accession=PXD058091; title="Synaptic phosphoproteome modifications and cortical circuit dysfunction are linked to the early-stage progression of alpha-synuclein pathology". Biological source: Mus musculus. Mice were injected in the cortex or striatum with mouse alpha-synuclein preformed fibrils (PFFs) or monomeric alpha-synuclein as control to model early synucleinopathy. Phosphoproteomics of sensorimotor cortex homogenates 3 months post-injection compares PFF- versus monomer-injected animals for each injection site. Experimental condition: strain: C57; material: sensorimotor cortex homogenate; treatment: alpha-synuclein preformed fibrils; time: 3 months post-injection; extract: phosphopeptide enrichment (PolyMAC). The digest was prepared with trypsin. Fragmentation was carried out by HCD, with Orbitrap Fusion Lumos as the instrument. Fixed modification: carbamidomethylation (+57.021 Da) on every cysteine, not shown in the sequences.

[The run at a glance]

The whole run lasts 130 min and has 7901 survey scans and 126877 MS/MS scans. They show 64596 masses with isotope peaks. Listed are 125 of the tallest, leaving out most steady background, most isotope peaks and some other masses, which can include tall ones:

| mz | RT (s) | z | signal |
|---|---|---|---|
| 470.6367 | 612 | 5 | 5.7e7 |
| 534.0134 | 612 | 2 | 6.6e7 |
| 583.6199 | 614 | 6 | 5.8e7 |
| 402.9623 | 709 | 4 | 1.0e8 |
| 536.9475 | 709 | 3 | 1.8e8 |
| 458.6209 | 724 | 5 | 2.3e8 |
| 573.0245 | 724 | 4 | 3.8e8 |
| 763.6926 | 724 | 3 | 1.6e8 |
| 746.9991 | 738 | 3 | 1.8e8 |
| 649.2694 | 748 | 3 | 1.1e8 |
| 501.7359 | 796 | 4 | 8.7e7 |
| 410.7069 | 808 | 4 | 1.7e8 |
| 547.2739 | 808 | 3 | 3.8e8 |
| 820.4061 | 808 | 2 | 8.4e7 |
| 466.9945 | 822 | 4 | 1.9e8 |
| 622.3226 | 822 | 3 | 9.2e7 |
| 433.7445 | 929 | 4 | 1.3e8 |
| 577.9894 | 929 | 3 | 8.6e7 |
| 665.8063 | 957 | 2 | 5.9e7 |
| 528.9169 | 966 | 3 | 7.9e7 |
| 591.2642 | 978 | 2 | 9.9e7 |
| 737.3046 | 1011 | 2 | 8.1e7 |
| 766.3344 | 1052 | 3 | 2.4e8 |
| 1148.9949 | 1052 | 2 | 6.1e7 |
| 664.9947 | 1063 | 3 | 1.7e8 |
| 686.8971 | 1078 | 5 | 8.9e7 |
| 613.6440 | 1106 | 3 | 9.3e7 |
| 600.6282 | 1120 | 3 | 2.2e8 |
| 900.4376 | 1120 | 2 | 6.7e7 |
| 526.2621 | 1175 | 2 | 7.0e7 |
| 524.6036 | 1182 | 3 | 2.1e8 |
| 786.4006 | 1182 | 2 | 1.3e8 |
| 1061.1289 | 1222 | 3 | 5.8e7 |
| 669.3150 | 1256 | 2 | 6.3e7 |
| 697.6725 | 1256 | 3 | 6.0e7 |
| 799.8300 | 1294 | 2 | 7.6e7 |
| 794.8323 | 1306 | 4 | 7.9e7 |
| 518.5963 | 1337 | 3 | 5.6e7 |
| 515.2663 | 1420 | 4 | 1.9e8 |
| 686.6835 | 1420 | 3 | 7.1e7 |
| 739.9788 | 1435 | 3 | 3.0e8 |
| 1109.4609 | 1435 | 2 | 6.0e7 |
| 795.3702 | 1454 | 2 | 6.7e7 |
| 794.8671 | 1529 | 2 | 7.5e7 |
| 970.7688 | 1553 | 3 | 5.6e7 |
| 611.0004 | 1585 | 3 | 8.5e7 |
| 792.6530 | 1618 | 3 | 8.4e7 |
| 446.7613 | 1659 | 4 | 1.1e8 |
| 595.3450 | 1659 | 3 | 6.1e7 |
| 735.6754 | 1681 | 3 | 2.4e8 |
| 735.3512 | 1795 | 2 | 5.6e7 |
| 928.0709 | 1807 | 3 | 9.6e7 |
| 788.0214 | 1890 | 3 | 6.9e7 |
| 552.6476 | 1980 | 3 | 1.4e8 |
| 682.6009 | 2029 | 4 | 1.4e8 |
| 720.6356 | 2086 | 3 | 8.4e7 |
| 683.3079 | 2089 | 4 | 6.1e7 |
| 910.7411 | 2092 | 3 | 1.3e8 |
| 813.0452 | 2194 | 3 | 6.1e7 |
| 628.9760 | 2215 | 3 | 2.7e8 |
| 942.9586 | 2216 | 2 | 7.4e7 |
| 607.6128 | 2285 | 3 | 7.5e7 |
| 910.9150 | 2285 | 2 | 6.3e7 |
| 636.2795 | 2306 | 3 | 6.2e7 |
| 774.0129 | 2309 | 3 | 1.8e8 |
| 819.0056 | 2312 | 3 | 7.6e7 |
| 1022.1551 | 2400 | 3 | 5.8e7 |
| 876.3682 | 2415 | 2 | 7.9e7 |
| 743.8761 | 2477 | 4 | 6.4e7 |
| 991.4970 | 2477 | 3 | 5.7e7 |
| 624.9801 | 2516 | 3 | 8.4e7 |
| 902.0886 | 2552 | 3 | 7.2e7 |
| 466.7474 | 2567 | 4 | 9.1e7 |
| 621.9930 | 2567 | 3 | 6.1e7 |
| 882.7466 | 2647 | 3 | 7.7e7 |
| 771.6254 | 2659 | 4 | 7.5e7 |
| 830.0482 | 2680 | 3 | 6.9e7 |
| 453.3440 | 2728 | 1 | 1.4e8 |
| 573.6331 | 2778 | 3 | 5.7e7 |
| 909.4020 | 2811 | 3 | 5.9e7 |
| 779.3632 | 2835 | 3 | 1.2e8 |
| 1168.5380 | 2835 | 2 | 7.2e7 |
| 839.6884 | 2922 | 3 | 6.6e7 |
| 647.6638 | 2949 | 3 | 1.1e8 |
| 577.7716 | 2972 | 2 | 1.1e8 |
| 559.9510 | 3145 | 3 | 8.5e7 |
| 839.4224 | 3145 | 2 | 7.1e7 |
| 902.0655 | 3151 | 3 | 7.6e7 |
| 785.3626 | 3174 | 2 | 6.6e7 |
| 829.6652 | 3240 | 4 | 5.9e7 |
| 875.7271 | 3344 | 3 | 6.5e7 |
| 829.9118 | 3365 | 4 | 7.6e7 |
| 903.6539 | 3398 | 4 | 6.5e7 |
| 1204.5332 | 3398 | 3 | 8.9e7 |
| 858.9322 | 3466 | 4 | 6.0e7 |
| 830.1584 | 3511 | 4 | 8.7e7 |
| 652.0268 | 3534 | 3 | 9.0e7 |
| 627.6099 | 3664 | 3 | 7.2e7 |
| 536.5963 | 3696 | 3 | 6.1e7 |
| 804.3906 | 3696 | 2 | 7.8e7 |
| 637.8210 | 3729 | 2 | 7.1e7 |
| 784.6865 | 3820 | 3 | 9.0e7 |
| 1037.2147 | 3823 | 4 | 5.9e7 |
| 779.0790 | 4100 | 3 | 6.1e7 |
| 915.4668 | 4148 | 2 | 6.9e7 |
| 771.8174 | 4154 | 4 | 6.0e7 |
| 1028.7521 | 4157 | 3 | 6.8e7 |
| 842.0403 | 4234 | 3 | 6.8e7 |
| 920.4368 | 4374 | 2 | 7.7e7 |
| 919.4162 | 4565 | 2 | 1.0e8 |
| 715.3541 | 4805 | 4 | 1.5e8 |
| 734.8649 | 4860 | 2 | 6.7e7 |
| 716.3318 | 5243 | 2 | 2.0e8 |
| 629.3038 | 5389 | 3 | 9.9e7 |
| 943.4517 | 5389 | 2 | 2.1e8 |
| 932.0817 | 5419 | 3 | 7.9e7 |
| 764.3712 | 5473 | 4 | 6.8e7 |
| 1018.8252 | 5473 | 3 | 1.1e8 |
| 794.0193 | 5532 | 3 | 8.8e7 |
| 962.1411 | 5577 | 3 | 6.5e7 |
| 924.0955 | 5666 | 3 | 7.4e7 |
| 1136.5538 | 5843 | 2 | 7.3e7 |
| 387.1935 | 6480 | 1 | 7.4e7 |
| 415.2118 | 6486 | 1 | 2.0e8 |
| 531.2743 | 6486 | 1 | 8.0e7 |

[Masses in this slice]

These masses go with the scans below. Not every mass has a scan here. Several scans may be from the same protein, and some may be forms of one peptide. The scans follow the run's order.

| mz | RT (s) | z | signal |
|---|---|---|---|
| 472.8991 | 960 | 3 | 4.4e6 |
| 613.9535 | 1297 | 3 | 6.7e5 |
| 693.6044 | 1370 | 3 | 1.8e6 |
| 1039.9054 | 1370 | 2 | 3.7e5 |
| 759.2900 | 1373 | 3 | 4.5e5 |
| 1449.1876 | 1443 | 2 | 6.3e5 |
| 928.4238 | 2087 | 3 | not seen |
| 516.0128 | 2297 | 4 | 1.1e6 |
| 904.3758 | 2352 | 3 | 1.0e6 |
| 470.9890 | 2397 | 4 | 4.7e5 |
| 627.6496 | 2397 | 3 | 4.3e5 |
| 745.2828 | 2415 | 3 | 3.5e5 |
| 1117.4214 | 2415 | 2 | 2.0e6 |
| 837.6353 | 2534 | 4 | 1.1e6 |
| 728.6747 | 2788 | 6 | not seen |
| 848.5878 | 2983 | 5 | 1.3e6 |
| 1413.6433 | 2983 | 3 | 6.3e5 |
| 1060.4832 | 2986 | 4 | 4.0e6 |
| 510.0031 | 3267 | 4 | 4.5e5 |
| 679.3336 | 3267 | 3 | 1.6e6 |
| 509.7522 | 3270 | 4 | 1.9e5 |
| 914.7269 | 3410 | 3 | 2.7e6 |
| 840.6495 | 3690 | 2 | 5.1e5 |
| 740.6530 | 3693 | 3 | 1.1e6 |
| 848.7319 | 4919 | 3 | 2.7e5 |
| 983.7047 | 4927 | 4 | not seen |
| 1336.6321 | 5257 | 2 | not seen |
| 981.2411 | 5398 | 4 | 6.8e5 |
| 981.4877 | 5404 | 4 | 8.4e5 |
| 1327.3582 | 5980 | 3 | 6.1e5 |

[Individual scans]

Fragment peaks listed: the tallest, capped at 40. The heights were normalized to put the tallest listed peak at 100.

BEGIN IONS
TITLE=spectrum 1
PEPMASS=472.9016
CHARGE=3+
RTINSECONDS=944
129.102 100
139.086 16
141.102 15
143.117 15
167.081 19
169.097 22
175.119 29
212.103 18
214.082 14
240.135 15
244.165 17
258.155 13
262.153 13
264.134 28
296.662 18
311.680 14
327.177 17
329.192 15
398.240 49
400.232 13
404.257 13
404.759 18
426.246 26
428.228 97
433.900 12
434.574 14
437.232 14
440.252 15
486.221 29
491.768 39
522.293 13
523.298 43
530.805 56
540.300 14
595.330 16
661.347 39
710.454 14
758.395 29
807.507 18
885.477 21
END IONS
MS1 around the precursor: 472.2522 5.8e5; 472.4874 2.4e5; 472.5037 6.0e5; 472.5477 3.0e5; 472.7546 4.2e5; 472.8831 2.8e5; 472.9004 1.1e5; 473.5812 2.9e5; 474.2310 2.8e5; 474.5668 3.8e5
Ranked matches:
1) AVS[Phospho]PPPTAEKPSR (probable, 90%)
From: DNA polymerase lambda (Poll, Q9QXE2)
Peaks accounted for: 143.117 (a_2) | 175.119 (y_1) | 240.135 (b_3-H3PO4) | 262.153 (y_2) | 491.768 (y_9 2+) | 540.300 (y_10 2+) | 885.477 (y_8)

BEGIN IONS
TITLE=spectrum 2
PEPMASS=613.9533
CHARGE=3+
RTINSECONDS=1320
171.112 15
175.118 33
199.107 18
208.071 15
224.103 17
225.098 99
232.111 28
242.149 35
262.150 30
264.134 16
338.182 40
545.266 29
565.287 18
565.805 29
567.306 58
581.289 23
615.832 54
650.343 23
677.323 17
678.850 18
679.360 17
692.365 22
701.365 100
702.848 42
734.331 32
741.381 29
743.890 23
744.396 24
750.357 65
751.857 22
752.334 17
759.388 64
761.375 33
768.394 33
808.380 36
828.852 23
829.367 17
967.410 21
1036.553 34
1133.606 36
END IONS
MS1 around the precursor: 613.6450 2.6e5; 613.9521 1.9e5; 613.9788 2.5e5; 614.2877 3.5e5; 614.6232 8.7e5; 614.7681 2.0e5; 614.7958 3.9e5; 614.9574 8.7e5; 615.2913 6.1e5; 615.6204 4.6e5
Ranked matches:
1) SHLMSTVRS[Phospho]PTATESR (possible, 55%)
2) SHLMS[Phospho]TVRSPTATESR (unlikely, 25%)
3) SHLMSTVRSPTAT[Phospho]ESR (unlikely, 5%)
Same sequence; the site is what is uncertain.
From: Folliculin (Flcn, Q8QZS3)
Peaks accounted for (best match): 175.118 (y_1) | 225.098 (b_2) | 262.150 (y_2) | 338.182 (b_3) | 545.266 (y_5-H2O) | 581.289 (precursor-H3PO4 3+) | 702.848 (y_13-H3PO4 2+) | 759.388 (y_14-H3PO4 2+) | 761.375 (y_7) | 808.380 (y_14 2+)

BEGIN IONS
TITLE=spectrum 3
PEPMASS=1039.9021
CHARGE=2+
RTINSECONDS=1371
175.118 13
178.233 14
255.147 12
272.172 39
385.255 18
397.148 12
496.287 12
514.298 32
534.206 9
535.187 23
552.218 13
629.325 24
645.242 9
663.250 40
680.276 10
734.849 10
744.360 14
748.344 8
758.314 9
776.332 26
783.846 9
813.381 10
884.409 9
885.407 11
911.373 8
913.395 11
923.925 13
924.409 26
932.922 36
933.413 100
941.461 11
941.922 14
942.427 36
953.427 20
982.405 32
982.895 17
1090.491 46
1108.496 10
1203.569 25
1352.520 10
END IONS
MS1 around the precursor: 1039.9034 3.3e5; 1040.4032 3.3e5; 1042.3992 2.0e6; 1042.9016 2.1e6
Ranked matches:
1) QGGGDHQIHS[Phospho]AS[Phospho]DDEIPR (confident, 99%)
From: BTB/POZ domain-containing protein 8 (Btbd8, D3YUB6)
Peaks accounted for: 175.118 (y_1) | 255.147 (y_2-NH3) | 272.172 (y_2) | 385.255 (y_3) | 397.148 (b_5-H2O) | 496.287 (y_4-H2O) | 514.298 (y_4) | 534.206 (b_6-H2O) | 535.187 (b_6-NH3) | 552.218 (b_6) | 629.325 (y_5) | 663.250 (b_7-NH3) | 680.276 (b_7) | 744.360 (y_6) | 776.332 (b_8-NH3) | 783.846 (y_13-H3PO4 2+) | 813.381 (y_7-H3PO4) | 884.409 (y_8-H3PO4) | 913.395 (b_9-NH3) | 1352.520 (b_13-H3PO4)

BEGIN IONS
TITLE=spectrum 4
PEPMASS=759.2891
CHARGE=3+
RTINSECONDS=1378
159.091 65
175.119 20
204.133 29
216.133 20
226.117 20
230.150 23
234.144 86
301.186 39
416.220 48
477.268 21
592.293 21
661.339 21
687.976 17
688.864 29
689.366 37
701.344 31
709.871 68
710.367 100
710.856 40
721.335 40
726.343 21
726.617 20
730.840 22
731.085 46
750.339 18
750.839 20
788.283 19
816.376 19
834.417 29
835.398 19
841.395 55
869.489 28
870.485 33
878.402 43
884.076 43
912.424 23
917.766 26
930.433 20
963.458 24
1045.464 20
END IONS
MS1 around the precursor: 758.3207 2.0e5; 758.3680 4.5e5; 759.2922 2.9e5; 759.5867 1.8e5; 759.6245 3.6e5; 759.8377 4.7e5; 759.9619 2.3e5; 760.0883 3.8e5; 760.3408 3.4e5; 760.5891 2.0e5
Ranked matches:
1) KTS[Phospho]FDENDS[Phospho]EELEDKDSK (likely, 75%)
2) KT[Phospho]SFDENDS[Phospho]EELEDKDSK (unlikely, 10%)
Same sequence; the site is what is uncertain.
From: Eukaryotic translation initiation factor 5B (Eif5b, Q05D44)
Peaks accounted for (best match): 216.133 (y_2-H2O) | 230.150 (b_2) | 234.144 (y_2) | 477.268 (y_4) | 592.293 (y_5) | 721.335 (y_6) | 788.283 (b_6) | 834.417 (y_7) | 963.458 (y_8)

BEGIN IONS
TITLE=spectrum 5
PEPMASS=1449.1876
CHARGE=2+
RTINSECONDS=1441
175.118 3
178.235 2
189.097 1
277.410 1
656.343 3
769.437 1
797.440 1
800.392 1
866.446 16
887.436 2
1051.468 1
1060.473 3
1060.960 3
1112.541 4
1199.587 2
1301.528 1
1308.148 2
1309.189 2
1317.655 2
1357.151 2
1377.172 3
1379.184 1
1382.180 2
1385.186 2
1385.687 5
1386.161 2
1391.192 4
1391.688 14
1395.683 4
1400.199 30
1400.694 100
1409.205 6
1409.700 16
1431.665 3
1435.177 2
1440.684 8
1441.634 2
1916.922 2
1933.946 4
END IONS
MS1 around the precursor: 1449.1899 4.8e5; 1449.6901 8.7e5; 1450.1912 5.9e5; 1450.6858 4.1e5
Ranked matches:
1) SPSQQRLS[Phospho]PQGQQPVSPQSGSPQQQR (likely, 70%)
2) SPS[Phospho]QQRLSPQGQQPVSPQSGSPQQQR (unlikely, 10%)
3) S[Phospho]PSQQRLSPQGQQPVSPQSGSPQQQR (unlikely, 10%)
Same sequence; the site is what is uncertain.
From: Synapsin-3 (Syn3, Q8JZP2)
Peaks accounted for (best match): 175.118 (y_1) | 656.343 (y_5) | 797.440 (b_7) | 800.392 (y_7) | 866.446 (b_8-H3PO4) | 887.436 (y_8) | 1112.541 (y_10) | 1199.587 (y_11) | 1308.148 (y_24-H3PO4 2+) | 1357.151 (y_24 2+) | 1395.683 (y_13) | 1400.199 (precursor-H3PO4 2+) | 1440.684 (precursor-NH3 2+) | 1916.922 (y_18-NH3) | 1933.946 (y_18)

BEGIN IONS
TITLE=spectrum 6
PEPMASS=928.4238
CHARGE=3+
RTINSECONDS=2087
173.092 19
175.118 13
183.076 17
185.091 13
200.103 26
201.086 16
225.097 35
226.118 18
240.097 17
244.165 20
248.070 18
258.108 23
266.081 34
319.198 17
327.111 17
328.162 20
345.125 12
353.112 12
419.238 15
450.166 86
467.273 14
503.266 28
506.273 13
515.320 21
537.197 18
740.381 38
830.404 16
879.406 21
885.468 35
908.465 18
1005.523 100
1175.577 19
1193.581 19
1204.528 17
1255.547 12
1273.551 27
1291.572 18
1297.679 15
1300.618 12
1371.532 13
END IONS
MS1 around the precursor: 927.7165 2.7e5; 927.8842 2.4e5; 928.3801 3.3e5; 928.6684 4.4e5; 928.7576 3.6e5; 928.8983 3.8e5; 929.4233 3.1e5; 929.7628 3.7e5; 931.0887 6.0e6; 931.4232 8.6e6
Ranked matches:
1) AQQVAEQQSQQEQGGT[Phospho]PPAPHSPFR (likely, 70%)
2) AQQVAEQQS[Phospho]QQEQGGTPPAPHSPFR (unlikely, 20%)
Same sequence; the site is what is uncertain.
From: Rho GTPase-activating protein 33 (Arhgap33, Q80YF9)
Peaks accounted for (best match): 175.118 (y_1) | 183.076 (b_2-NH3) | 200.103 (b_2) | 328.162 (b_3) | 419.238 (y_3) | 503.266 (y_9 2+) | 506.273 (y_4) | 740.381 (y_6) | 908.465 (y_8) | 1005.523 (y_9)

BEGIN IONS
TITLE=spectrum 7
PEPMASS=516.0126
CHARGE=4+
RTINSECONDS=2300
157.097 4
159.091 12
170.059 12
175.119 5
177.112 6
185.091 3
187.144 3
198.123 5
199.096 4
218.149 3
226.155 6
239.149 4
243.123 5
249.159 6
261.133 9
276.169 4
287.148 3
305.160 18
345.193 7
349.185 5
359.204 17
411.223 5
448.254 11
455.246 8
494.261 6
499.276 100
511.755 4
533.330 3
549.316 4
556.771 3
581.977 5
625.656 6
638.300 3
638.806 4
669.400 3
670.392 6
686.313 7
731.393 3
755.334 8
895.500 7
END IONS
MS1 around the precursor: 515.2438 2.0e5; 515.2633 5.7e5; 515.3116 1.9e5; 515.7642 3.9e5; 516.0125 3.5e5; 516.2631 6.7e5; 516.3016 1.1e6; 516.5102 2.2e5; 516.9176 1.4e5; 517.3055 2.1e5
Ranked matches:
1) WSTLEEKEYPGAHTATIK (possible, 60%)
From: Glutamate receptor 2 (Gria2, P23819), if the peptide is right
Peaks accounted for: 159.091 (immonium W) | 448.254 (y_9 2+) | 511.755 (precursor-NH3 4+) | 533.330 (y_5) | 625.656 (y_17 3+) | 670.392 (y_6) | 895.500 (y_9)

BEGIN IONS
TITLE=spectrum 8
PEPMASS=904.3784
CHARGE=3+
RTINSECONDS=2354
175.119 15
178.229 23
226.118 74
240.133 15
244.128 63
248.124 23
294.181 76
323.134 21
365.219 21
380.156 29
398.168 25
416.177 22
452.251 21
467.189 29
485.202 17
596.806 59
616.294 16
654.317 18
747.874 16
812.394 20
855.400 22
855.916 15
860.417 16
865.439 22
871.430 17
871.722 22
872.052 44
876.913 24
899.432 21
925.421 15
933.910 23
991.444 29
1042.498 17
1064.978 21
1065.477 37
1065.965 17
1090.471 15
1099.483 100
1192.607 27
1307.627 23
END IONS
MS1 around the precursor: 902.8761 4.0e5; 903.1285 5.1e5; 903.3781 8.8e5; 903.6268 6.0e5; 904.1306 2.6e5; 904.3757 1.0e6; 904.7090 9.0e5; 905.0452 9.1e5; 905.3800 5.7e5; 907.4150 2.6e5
Ranked matches:
1) GDDKS[Phospho]FDDEESVDGNRPSSAASAFK (probable, 90%)
From: Isoform 3 of CLIP-associating protein 2 (Clasp2, Q8BRT1-6)
Peaks accounted for: 244.128 (int. DK) | 294.181 (y_2) | 365.219 (y_3) | 398.168 (b_4-H2O) | 416.177 (b_4) | 452.251 (y_4) | 485.202 (b_5-H3PO4) | 596.806 (y_12 2+) | 654.317 (y_13 2+) | 865.439 (y_9) | 871.722 (precursor-H3PO4 3+) | 872.052 (precursor-H3PO4 3+ iso1) | 925.421 (y_18-NH3 2+) | 991.444 (y_19 2+) | 1064.978 (y_20 2+) | 1065.477 (y_20 2+ iso1) | 1099.483 (y_21-H3PO4 2+) | 1192.607 (y_12) | 1307.627 (y_13)

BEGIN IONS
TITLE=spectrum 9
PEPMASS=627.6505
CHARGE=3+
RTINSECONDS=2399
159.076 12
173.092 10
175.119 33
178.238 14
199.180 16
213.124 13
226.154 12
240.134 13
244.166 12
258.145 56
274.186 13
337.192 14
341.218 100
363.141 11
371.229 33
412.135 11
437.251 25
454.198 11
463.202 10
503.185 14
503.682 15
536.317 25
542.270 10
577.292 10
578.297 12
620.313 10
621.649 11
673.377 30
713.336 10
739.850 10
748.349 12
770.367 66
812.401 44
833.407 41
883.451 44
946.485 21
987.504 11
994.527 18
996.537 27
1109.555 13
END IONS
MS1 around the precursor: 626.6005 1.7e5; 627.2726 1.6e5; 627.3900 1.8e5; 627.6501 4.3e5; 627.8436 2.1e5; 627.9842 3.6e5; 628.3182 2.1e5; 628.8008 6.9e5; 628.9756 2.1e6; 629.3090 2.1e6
Ranked matches:
1) ASVKEQEYLCHVYVR (confident, 99%)
From: Synaptobrevin homolog YKT6 (Ykt6, Q9CQW1)
Peaks accounted for: 159.076 (b_2) | 175.119 (y_1) | 240.134 (b_3-H2O) | 258.145 (b_3) | 274.186 (y_2) | 337.192 (y_5 2+) | 437.251 (y_3) | 536.317 (y_4) | 621.649 (precursor-H2O 3+) | 673.377 (y_5) | 748.349 (y_11 2+) | 812.401 (y_12 2+) | 833.407 (y_6) | 946.485 (y_7) | 1109.555 (y_8)

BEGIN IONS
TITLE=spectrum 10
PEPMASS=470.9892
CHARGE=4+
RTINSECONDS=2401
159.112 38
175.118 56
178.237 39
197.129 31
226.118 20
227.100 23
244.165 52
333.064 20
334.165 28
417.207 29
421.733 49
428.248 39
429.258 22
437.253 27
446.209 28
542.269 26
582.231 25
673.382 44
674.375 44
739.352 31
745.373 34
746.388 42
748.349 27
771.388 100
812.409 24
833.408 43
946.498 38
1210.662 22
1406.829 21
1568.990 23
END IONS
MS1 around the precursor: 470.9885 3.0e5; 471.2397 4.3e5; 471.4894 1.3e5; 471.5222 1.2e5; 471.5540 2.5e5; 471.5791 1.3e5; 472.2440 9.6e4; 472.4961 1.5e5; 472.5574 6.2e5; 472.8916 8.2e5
Same neutral mass as scan 9, in a different charge state and at about the same time. Recurring here: that scan's y_1, y_3, y_5, y_6, y_7, y_11 2+ and y_12 2+.
Ranked matches:
1) ASVKEQEYLCHVYVR (confident, 99%)
From: Synaptobrevin homolog YKT6 (Ykt6, Q9CQW1)
Peaks accounted for: 175.118 (y_1) | 417.207 (y_6 2+) | 437.253 (y_3) | 673.382 (y_5) | 739.352 (y_11-H2O 2+) | 748.349 (y_11 2+) | 812.409 (y_12 2+) | 833.408 (y_6) | 946.498 (y_7)

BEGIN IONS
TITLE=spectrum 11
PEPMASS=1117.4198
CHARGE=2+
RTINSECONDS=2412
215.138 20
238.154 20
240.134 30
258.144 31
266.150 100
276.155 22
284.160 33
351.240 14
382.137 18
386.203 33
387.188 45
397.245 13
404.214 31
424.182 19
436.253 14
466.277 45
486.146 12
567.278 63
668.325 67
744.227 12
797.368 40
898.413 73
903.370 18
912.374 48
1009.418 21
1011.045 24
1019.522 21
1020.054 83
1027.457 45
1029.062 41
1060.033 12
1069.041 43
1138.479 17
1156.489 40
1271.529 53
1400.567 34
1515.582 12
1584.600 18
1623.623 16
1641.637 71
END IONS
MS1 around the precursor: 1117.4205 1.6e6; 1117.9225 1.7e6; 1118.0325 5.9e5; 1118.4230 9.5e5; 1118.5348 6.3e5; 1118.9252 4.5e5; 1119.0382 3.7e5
Ranked matches:
1) LTS[Phospho]IGS[Phospho]DEDEETETYQEK (probable, 95%)
From: Solute carrier family 12 member 6 (Slc12a6, Q924N4)
Peaks accounted for: 215.138 (b_2) | 258.144 (y_2-H2O) | 276.155 (y_2) | 284.160 (b_3-H3PO4) | 382.137 (b_3) | 386.203 (y_3-H2O) | 387.188 (y_3-NH3) | 397.245 (b_4-H3PO4) | 404.214 (y_3) | 567.278 (y_4) | 668.325 (y_5) | 797.368 (y_6) | 898.413 (y_7) | 1027.457 (y_8) | 1138.479 (y_9-H2O) | 1156.489 (y_9) | 1271.529 (y_10) | 1400.567 (y_11) | 1515.582 (y_12) | 1641.637 (y_14-H3PO4)

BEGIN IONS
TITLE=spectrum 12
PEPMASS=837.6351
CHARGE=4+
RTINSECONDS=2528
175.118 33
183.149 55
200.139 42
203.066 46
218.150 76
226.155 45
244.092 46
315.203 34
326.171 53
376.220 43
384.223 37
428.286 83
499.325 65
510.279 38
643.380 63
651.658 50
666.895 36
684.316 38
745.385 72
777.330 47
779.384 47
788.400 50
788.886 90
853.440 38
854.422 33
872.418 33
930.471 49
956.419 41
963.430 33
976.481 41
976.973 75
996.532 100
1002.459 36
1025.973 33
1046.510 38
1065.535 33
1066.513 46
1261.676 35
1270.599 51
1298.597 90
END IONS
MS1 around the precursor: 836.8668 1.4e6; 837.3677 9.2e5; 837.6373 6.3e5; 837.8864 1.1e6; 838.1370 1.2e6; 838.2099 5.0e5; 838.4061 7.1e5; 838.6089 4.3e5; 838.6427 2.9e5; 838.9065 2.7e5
Ranked matches:
1) SDNEETLGRPAQPPNAGES[Phospho]PHSPGVEDAPIAK (unlikely, 35%)
2) SDNEETLGRPAQPPNAGESPHS[Phospho]PGVEDAPIAK (unlikely, 25%)
Same sequence; the site is what is uncertain.
From: LIM domain and actin-binding protein 1 (Lima1, Q9ERG0), if the peptide is right
Peaks accounted for (best match): 200.139 (y_2-H2O) | 203.066 (b_2) | 218.150 (y_2) | 428.286 (y_4) | 499.325 (y_5) | 976.481 (y_20-H3PO4 2+) | 996.532 (y_10) | 1270.599 (a_12) | 1298.597 (b_12)

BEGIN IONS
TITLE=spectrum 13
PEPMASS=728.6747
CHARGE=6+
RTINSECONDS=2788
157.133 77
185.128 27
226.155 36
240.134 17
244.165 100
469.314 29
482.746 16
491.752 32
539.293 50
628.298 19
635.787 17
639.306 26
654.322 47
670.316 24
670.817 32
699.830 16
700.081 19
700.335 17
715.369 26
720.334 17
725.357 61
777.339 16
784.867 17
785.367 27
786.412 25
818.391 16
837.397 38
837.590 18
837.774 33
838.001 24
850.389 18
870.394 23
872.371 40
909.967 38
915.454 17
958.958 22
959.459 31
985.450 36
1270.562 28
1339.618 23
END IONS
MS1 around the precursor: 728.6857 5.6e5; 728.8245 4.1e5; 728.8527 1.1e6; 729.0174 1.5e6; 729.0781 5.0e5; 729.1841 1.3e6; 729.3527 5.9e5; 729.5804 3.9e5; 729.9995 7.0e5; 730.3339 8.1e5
Ranked matches:
1) QRPHESPCTLACDTSGPEVSQIPCRPQPQS[Phospho]PLGSQEKK (unlikely, 35%)
2) QRPHESPCTLACDTSGPEVSQIPCRPQPQSPLGS[Phospho]QEKK (unlikely, 25%)
Same sequence; the site is what is uncertain.
From: BTB/POZ domain-containing protein 8 (Btbd8, D3YUB6), if the peptide is right
Peaks accounted for (best match): 639.306 (b_11 2+) | 909.967 (y_16-H3PO4 2+) | 958.958 (y_16 2+) | 959.459 (y_16 2+ iso1)

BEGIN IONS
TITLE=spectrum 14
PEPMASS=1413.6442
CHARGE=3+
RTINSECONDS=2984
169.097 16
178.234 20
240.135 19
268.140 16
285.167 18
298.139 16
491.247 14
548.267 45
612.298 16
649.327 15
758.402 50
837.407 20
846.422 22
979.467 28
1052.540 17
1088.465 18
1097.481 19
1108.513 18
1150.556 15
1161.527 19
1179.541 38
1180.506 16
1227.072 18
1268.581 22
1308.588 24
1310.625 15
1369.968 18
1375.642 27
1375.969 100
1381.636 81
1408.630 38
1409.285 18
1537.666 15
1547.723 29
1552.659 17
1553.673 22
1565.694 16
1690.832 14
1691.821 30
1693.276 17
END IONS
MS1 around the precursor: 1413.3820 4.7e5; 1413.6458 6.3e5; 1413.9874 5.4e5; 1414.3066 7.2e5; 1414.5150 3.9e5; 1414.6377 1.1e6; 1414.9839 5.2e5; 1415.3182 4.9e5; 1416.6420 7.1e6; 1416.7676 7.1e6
Ranked matches:
1) QRPHESPCTLACDTSGPEVSQIPCRPQPQS[Phospho]PLGSQEK (probable, 90%)
From: BTB/POZ domain-containing protein 8 (Btbd8, D3YUB6)
Peaks accounted for: 268.140 (b_2-NH3) | 285.167 (b_2) | 491.247 (y_4) | 548.267 (y_5) | 612.298 (int. PLGSQE) | 758.402 (y_7) | 1052.540 (y_10-H3PO4) | 1552.659 (b_13) | 1553.673 (b_13 iso1) | 1690.832 (y_15-H3PO4)

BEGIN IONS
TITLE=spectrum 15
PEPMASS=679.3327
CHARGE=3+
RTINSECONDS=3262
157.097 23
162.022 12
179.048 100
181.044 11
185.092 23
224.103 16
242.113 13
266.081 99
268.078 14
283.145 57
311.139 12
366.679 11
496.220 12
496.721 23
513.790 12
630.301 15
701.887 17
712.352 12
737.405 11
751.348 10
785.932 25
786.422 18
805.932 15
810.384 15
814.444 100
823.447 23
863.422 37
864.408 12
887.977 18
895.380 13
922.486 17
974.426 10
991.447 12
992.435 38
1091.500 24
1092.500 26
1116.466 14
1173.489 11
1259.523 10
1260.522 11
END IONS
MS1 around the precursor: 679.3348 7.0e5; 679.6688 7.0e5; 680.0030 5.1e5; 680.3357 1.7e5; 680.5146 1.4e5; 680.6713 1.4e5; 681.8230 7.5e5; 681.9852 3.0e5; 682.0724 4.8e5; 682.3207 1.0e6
Ranked matches:
1) YFGPAAALRS[Phospho]PLSNHAQR (probable, 90%)
From: Mitogen-activated protein kinase kinase kinase 13 (Map3k13, Q1HKZ5)
Peaks accounted for: 283.145 (a_2) | 311.139 (b_2) | 701.887 (y_13-H3PO4 2+) | 712.352 (y_6) | 737.405 (y_14-H3PO4 2+) | 785.932 (y_15-H3PO4 2+) | 814.444 (y_16-H3PO4 2+) | 863.422 (y_16 2+) | 887.977 (y_17-H3PO4 2+) | 922.486 (y_8)

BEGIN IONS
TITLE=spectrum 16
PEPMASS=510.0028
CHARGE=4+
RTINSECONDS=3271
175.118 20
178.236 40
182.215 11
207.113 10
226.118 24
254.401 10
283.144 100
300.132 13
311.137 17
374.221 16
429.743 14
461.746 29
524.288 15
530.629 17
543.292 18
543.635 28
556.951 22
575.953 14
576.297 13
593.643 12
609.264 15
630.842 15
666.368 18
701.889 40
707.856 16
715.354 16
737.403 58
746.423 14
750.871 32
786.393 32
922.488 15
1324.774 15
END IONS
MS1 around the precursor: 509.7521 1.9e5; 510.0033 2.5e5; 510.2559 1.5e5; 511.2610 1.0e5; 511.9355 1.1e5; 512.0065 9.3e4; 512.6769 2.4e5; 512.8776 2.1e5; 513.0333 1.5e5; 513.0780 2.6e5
Ranked matches:
1) YFGPAAALRS[Phospho]PLSNHAQR as its M+1 isotope (probable, 95%)
From: Mitogen-activated protein kinase kinase kinase 13 (Map3k13, Q1HKZ5)
Peaks accounted for: 175.118 (y_1) | 226.118 (int. GPA) | 283.144 (a_2) | 311.137 (b_2) | 374.221 (y_3) | 461.746 (y_8 2+) | 556.951 (y_15 3+) | 575.953 (y_16 3+) | 630.842 (y_11-H3PO4 2+) | 666.368 (y_12-H3PO4 2+) | 701.889 (y_13-H3PO4 2+) | 715.354 (y_12 2+) | 737.403 (y_14-H3PO4 2+) | 750.871 (y_13 2+) | 786.393 (y_14 2+) | 922.488 (y_8)

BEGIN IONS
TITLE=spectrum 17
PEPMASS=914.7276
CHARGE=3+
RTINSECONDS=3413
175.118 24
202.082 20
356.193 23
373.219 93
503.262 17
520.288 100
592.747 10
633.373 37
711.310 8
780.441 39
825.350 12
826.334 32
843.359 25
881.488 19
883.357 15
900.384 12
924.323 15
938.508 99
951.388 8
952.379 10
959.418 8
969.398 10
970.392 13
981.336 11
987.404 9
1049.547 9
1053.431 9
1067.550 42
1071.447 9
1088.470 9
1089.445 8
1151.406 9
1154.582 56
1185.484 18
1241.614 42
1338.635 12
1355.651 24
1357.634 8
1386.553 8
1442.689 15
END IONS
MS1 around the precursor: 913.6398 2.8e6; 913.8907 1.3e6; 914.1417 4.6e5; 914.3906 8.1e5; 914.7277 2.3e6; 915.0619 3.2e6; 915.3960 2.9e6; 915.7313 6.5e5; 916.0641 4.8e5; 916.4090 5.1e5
Ranked matches:
1) QGSRES[Phospho]TDGSTNSNSSEGTFIFPTR (possible, 40%)
2) QGS[Phospho]RESTDGSTNSNSSEGTFIFPTR (possible, 40%)
3) QGSREST[Phospho]DGSTNSNSSEGTFIFPTR (unlikely, 15%)
Same sequence; the site is what is uncertain.
From: Regulating synaptic membrane exocytosis protein 3 (Rims3, Q80U57)
Peaks accounted for (best match): 175.118 (y_1) | 202.082 (int. NS) | 356.193 (y_3-NH3) | 373.219 (y_3) | 503.262 (y_4-NH3) | 520.288 (y_4) | 633.373 (y_5) | 780.441 (y_6) | 843.359 (b_8-H3PO4) | 881.488 (y_7) | 900.384 (b_9-H3PO4) | 938.508 (y_8) | 981.336 (b_9-NH3) | 987.404 (b_10-H3PO4) | 1049.547 (y_9-H2O) | 1067.550 (y_9) | 1154.582 (y_10) | 1185.484 (b_22 2+) | 1241.614 (y_11) | 1338.635 (y_12-NH3) | 1355.651 (y_12) | 1442.689 (y_13)

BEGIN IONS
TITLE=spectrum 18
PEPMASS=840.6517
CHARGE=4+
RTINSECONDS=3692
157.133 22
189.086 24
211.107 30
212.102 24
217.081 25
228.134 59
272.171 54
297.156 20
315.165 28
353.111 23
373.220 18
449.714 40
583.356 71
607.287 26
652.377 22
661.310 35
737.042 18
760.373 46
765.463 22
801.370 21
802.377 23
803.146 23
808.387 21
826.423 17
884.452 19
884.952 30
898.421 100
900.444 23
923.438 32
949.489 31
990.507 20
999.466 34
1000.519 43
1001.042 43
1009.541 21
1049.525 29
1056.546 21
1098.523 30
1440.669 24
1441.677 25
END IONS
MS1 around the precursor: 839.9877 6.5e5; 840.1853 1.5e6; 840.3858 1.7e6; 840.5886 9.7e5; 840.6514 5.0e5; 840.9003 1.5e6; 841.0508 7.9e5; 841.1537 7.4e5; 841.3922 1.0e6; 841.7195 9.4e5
Ranked matches: unassigned

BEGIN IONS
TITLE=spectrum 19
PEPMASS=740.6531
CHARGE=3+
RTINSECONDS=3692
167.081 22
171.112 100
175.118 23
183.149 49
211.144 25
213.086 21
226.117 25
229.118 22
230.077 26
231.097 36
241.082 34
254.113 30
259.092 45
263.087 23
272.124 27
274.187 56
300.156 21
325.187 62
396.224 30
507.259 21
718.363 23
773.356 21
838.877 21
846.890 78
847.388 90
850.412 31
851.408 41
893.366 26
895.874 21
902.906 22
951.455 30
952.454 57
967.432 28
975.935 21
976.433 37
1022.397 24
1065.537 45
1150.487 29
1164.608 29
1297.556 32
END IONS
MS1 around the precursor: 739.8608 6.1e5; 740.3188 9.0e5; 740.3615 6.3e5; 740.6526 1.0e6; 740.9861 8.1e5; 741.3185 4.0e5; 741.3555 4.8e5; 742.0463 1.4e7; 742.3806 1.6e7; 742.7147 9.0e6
Ranked matches:
1) AVEEPLNAFKES[Phospho]KGMMNDE as its M+1 isotope (probable, 90%)
From: Leukocyte surface antigen CD47 (Cd47, A0A2R8W6P0)
Peaks accounted for: 171.112 (b_2) | 263.087 (y_2) | 300.156 (b_3) | 325.187 (int. PLN) | 396.224 (int. PLNA) | 846.890 (y_15-H3PO4 2+) | 847.388 (b_15-H2O 2+) | 893.366 (y_8-H3PO4) | 895.874 (y_15 2+) | 975.935 (y_17-H3PO4 2+) | 976.433 (y_17-H3PO4 2+ iso1) | 1022.397 (y_9-H3PO4) | 1150.487 (y_10-H3PO4) | 1297.556 (y_11-H3PO4)

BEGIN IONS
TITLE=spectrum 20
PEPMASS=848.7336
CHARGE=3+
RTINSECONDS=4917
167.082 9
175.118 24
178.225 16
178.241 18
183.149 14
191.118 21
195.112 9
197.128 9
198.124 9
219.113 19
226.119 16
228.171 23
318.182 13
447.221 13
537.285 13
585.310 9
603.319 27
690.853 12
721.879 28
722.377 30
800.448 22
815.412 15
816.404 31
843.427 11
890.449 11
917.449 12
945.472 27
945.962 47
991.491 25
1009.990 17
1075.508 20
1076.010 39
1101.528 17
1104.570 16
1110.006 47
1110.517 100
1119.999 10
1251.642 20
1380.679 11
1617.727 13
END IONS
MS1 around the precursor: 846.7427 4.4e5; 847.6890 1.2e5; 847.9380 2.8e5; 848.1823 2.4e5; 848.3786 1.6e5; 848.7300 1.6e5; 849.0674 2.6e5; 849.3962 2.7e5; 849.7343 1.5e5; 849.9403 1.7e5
Ranked matches:
1) VKS[Phospho]MEGFQDLLNMRPDQSNVR (probable, 90%)
From: Solute carrier family 12 member 6 (Slc12a6, Q924N4)
Peaks accounted for: 175.118 (y_1) | 228.171 (b_2) | 585.310 (y_5-H2O) | 603.319 (y_5) | 721.879 (y_12 2+) | 722.377 (y_12 2+ iso1) | 815.412 (y_7) | 816.404 (b_14-H3PO4 2+) | 843.427 (y_14 2+) | 945.472 (y_16 2+) | 1009.990 (y_17 2+) | 1075.508 (y_18 2+) | 1076.010 (y_18 2+ iso1) | 1110.006 (y_19-H3PO4 2+) | 1110.517 (y_19-H3PO4 2+ iso1)

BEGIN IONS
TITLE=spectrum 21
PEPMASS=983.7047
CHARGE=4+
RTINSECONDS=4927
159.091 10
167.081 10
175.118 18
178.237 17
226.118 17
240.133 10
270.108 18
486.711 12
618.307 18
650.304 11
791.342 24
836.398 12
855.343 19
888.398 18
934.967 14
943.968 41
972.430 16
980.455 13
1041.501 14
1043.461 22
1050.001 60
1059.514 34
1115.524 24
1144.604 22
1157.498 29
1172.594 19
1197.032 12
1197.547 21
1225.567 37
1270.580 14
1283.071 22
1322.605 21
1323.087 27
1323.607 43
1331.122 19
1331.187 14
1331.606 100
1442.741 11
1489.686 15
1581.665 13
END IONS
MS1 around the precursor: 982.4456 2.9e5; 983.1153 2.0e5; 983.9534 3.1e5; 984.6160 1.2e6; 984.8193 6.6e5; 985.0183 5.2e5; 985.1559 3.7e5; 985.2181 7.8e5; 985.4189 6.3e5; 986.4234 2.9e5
Ranked matches:
1) RLS[Phospho]DSSFVANLPN[Deamidated]GYMPDLQRPESSSSSPASPATER (likely, 75%)
2) RLS[Phospho]DSSFVANLPNGYMPDLQRPESSSSSPASPATER as its M+1 isotope (unlikely, 5%)
The 1 Da shift has two readings: isotope or deamidation.
From: Synapsin-3 (Syn3, Q8JZP2)
Peaks accounted for (best match): 175.118 (y_1) | 270.108 (int. PN[Deamidated]G) | 486.711 (b_8 2+) | 855.343 (b_7-H2O) | 934.967 (y_18-H2O 2+) | 943.968 (y_18 2+) | 972.430 (b_8) | 1041.501 (y_20-NH3 2+) | 1043.461 (b_9) | 1050.001 (y_20 2+) | 1059.514 (b_10-H3PO4) | 1115.524 (y_21 2+) | 1157.498 (b_10) | 1172.594 (b_11-H3PO4) | 1197.032 (y_22 2+) | 1225.567 (y_23 2+) | 1270.580 (b_11) | 1283.071 (y_24 2+) | 1322.605 (y_25-H2O 2+) | 1323.087 (y_25-NH3 2+) | 1331.606 (y_25 2+) | 1489.686 (y_15)

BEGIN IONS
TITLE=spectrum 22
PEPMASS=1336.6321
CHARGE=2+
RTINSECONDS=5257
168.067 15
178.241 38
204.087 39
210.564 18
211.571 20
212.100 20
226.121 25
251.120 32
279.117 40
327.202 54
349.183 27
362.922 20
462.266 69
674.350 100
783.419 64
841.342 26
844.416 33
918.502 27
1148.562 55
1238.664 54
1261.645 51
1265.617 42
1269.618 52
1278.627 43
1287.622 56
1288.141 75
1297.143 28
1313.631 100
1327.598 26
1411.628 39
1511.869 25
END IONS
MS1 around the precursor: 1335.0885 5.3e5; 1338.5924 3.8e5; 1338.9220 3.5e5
Ranked matches:
1) FMVTPTKIDDIPGLSDTS[Phospho]PDLSSR (probable, 85%)
2) FMVTPTKIDDIPGLSDT[Phospho]SPDLSSR (unlikely, 5%)
Same sequence; the site is what is uncertain.
From: Solute carrier family 12 member 6 (Slc12a6, Q924N4)
Peaks accounted for (best match): 251.120 (a_2) | 279.117 (b_2) | 327.202 (int. PTK) | 349.183 (y_3) | 462.266 (y_4) | 674.350 (y_6) | 841.342 (y_7) | 844.416 (y_8-H3PO4) | 918.502 (b_8) | 1148.562 (b_10) | 1261.645 (b_11) | 1287.622 (precursor-H3PO4 2+) | 1313.631 (y_13-H3PO4) | 1411.628 (y_13)

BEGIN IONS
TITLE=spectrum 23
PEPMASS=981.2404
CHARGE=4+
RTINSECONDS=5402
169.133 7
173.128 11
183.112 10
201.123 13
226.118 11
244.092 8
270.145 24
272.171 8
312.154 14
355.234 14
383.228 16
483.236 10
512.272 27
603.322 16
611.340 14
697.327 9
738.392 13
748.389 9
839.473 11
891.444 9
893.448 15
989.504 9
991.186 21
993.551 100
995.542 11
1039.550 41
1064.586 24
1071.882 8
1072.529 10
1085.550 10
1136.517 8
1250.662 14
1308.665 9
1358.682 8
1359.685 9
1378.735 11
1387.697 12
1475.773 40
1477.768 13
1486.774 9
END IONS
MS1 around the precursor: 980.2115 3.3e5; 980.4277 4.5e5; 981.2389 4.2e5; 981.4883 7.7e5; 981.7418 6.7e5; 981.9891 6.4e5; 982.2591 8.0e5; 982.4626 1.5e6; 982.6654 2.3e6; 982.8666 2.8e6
Ranked matches:
1) SLS[Phospho]LEVGGEPVGTSGSGIHPPSLAHPGAWAPGPPPYLPR (likely, 75%)
2) S[Phospho]LSLEVGGEPVGTSGSGIHPPSLAHPGAWAPGPPPYLPR (unlikely, 10%)
Same sequence; the site is what is uncertain.
From: Rho GTPase-activating protein 33 (Arhgap33, Q80YF9)
Peaks accounted for (best match): 173.128 (a_2) | 183.112 (b_2-H2O) | 201.123 (b_2) | 226.118 (int. PGA) | 244.092 (int. GGE) | 270.145 (b_3-H3PO4) | 272.171 (y_2) | 383.228 (b_4-H3PO4) | 483.236 (int. PGAWA) | 512.272 (b_5-H3PO4) | 603.322 (int. PPSLAH) | 611.340 (b_6-H3PO4) | 738.392 (y_14 2+) | 839.473 (y_7) | 993.551 (y_9) | 1039.550 (y_20 2+) | 1064.586 (y_10) | 1071.882 (y_33 3+) | 1250.662 (y_11) | 1308.665 (y_26 2+) | 1378.735 (y_13) | 1387.697 (y_28 2+) | 1475.773 (y_14)

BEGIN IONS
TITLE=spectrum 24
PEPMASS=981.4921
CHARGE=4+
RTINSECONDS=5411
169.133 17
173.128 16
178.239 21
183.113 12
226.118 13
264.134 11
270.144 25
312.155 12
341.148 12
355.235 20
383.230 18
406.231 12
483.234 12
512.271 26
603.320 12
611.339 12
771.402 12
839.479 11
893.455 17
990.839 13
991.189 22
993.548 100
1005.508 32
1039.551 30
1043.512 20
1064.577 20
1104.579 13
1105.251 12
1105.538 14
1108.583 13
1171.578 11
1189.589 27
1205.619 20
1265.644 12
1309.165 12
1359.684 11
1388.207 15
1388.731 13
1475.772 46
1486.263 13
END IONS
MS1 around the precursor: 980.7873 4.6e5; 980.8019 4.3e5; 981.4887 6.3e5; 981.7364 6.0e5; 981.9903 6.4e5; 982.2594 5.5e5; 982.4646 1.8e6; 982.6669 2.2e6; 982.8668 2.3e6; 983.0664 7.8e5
Ranked matches:
1) S[Phospho]LSLEVGGEPVGTSGSGIHPPSLAHPGAWAPGPPPYLPR as its M+1 isotope (possible, 60%)
2) SLS[Phospho]LEVGGEPVGTSGSGIHPPSLAHPGAWAPGPPPYLPR as its M+1 isotope (unlikely, 20%)
Same sequence; the site is what is uncertain.
From: Rho GTPase-activating protein 33 (Arhgap33, Q80YF9)
Peaks accounted for (best match): 183.113 (b_2-H3PO4) | 226.118 (int. PGA) | 270.144 (b_3-H3PO4) | 383.230 (b_4-H3PO4) | 483.234 (int. PGAWA) | 512.271 (b_5-H3PO4) | 603.320 (int. PPSLAH) | 611.339 (b_6-H3PO4) | 839.479 (y_7) | 990.839 (y_30 3+) | 993.548 (y_9) | 1039.551 (y_20 2+) | 1064.577 (y_10) | 1475.772 (y_14)

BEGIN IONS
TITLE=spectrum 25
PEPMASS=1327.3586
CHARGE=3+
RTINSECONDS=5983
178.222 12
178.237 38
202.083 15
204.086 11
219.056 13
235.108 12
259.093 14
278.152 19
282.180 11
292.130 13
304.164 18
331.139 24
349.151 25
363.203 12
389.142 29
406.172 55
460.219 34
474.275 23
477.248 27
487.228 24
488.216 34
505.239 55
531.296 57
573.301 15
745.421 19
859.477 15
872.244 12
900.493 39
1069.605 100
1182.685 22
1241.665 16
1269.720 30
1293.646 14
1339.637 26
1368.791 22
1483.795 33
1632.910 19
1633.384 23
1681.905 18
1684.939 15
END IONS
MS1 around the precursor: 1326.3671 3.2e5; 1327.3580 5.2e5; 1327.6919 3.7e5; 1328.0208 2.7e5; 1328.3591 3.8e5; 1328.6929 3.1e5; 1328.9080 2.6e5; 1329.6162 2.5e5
Ranked matches:
1) NSFGVIPSTPLAIHT[Phospho]PLMPNQSIDVSLPLNTLGPVMK as its M+1 isotope (unlikely, 35%)
2) NSFGVIPST[Phospho]PLAIHTPLMPNQSIDVSLPLNTLGPVMK as its M+1 isotope (unlikely, 25%)
3) NSFGVIPSTPLAIHTPLMPNQS[Phospho]IDVSLPLNTLGPVMK as its M+1 isotope (unlikely, 15%)
4) NSFGVIPS[Phospho]TPLAIHTPLMPNQSIDVSLPLNTLGPVMK as its M+1 isotope (unlikely, 15%)
Same sequence; the site is what is uncertain.
From: AP-2 complex subunit beta (Ap2b1, Q9DBG3)
Peaks accounted for (best match): 202.083 (b_2) | 235.108 (int. SF) | 278.152 (y_2) | 282.180 (int. PLA) | 292.130 (int. SFG) | 304.164 (int. FGV) | 331.139 (b_3-H2O) | 349.151 (b_3) | 389.142 (b_4-NH3) | 406.172 (b_4) | 474.275 (y_4) | 477.248 (a_5) | 487.228 (b_5-H2O) | 488.216 (b_5-NH3) | 505.239 (b_5) | 531.296 (y_5) | 745.421 (y_7) | 859.477 (y_8) | 1069.605 (y_10) | 1182.685 (y_11) | 1269.720 (y_12) | 1368.791 (y_13)

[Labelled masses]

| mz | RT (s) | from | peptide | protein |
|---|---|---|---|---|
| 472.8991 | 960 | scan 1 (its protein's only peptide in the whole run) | AVS[Phospho]PPPTAEKPSR | Poll (rests on one peptide) |
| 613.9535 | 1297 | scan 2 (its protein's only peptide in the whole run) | SHLMSTVRS[Phospho]PTATESR (site uncertain) | Flcn (rests on one peptide) |
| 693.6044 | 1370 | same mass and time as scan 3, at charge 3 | QGGGDHQIHS[Phospho]AS[Phospho]DDEIPR | Btbd8 |
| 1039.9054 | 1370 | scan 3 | QGGGDHQIHS[Phospho]AS[Phospho]DDEIPR | Btbd8 |
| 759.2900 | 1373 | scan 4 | KTS[Phospho]FDENDS[Phospho]EELEDKDSK (site uncertain) | Eif5b |
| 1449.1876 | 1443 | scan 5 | SPSQQRLS[Phospho]PQGQQPVSPQSGSPQQQR (site uncertain) | Syn3 |
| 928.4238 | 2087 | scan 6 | AQQVAEQQSQQEQGGT[Phospho]PPAPHSPFR (site uncertain) | Arhgap33 |
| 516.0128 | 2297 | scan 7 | WSTLEEKEYPGAHTATIK (uncertain) | Gria2, if the peptide is right |
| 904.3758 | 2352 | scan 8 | GDDKS[Phospho]FDDEESVDGNRPSSAASAFK | Clasp2 |
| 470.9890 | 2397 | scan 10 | ASVKEQEYLCHVYVR | Ykt6 |
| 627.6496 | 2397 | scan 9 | ASVKEQEYLCHVYVR | Ykt6 |
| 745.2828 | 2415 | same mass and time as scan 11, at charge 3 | LTS[Phospho]IGS[Phospho]DEDEETETYQEK | Slc12a6 |
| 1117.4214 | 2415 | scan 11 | LTS[Phospho]IGS[Phospho]DEDEETETYQEK | Slc12a6 |
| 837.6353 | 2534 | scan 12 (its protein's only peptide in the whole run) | SDNEETLGRPAQPPNAGES[Phospho]PHSPGVEDAPIAK (only a guess) | Lima1, if the peptide is right (rests on one peptide) |
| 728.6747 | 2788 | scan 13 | QRPHESPCTLACDTSGPEVSQIPCRPQPQS[Phospho]PLGSQEKK (only a guess) | Btbd8, if the peptide is right |
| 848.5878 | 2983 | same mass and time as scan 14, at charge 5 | QRPHESPCTLACDTSGPEVSQIPCRPQPQS[Phospho]PLGSQEK | Btbd8 |
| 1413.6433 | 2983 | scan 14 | QRPHESPCTLACDTSGPEVSQIPCRPQPQS[Phospho]PLGSQEK | Btbd8 |
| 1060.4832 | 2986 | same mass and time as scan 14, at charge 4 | QRPHESPCTLACDTSGPEVSQIPCRPQPQS[Phospho]PLGSQEK | Btbd8 |
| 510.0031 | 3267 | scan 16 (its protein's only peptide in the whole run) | YFGPAAALRS[Phospho]PLSNHAQR as its M+1 isotope | Map3k13 (rests on one peptide) |
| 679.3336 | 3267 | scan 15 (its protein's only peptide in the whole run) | YFGPAAALRS[Phospho]PLSNHAQR | Map3k13 (rests on one peptide) |
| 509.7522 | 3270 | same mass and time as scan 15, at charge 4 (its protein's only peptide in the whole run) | YFGPAAALRS[Phospho]PLSNHAQR | Map3k13 (rests on one peptide) |
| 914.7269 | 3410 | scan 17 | QGSRES[Phospho]TDGSTNSNSSEGTFIFPTR (site uncertain) | Rims3 |
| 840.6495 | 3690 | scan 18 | unknown | - |
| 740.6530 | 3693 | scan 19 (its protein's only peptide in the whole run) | AVEEPLNAFKES[Phospho]KGMMNDE as its M+1 isotope | Cd47 (rests on one peptide) |
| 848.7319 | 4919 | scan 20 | VKS[Phospho]MEGFQDLLNMRPDQSNVR | Slc12a6 |
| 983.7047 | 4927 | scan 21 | RLS[Phospho]DSSFVANLPN[Deamidated]GYMPDLQRPESSSSSPASPATER (uncertain) | Syn3 |
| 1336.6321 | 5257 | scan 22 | FMVTPTKIDDIPGLSDTS[Phospho]PDLSSR (site uncertain) | Slc12a6 |
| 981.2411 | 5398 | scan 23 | SLS[Phospho]LEVGGEPVGTSGSGIHPPSLAHPGAWAPGPPPYLPR (site uncertain) | Arhgap33 |
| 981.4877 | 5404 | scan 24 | S[Phospho]LSLEVGGEPVGTSGSGIHPPSLAHPGAWAPGPPPYLPR as its M+1 isotope (site uncertain) | Arhgap33 |
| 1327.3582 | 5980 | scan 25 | NSFGVIPSTPLAIHT[Phospho]PLMPNQSIDVSLPLNTLGPVMK as its M+1 isotope (site uncertain) | Ap2b1 |

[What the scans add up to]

- Scans 3 and 14: 2 peptides of BTB/POZ domain-containing protein 8 (Btbd8, D3YUB6). These scans cover residues 964-1000 and 1286-1303 of its 1751 residues. Scan 13 may belong here too.
- Scans 5 and 21: 2 peptides of Synapsin-3 (Syn3, Q8JZP2). These scans cover residues 7-42 and 454-479 of its 579 residues.
- Scans 6, 23 and 24: 2 peptides of Rho GTPase-activating protein 33 (Arhgap33, Q80YF9). These scans cover residues 928-952 and 954-992 of its 1305 residues.
- Scans 11, 20 and 22: 3 peptides of Solute carrier family 12 member 6 (Slc12a6, Q924N4). These scans cover residues 15-38, 1027-1044 and 1062-1082 of its 1150 residues.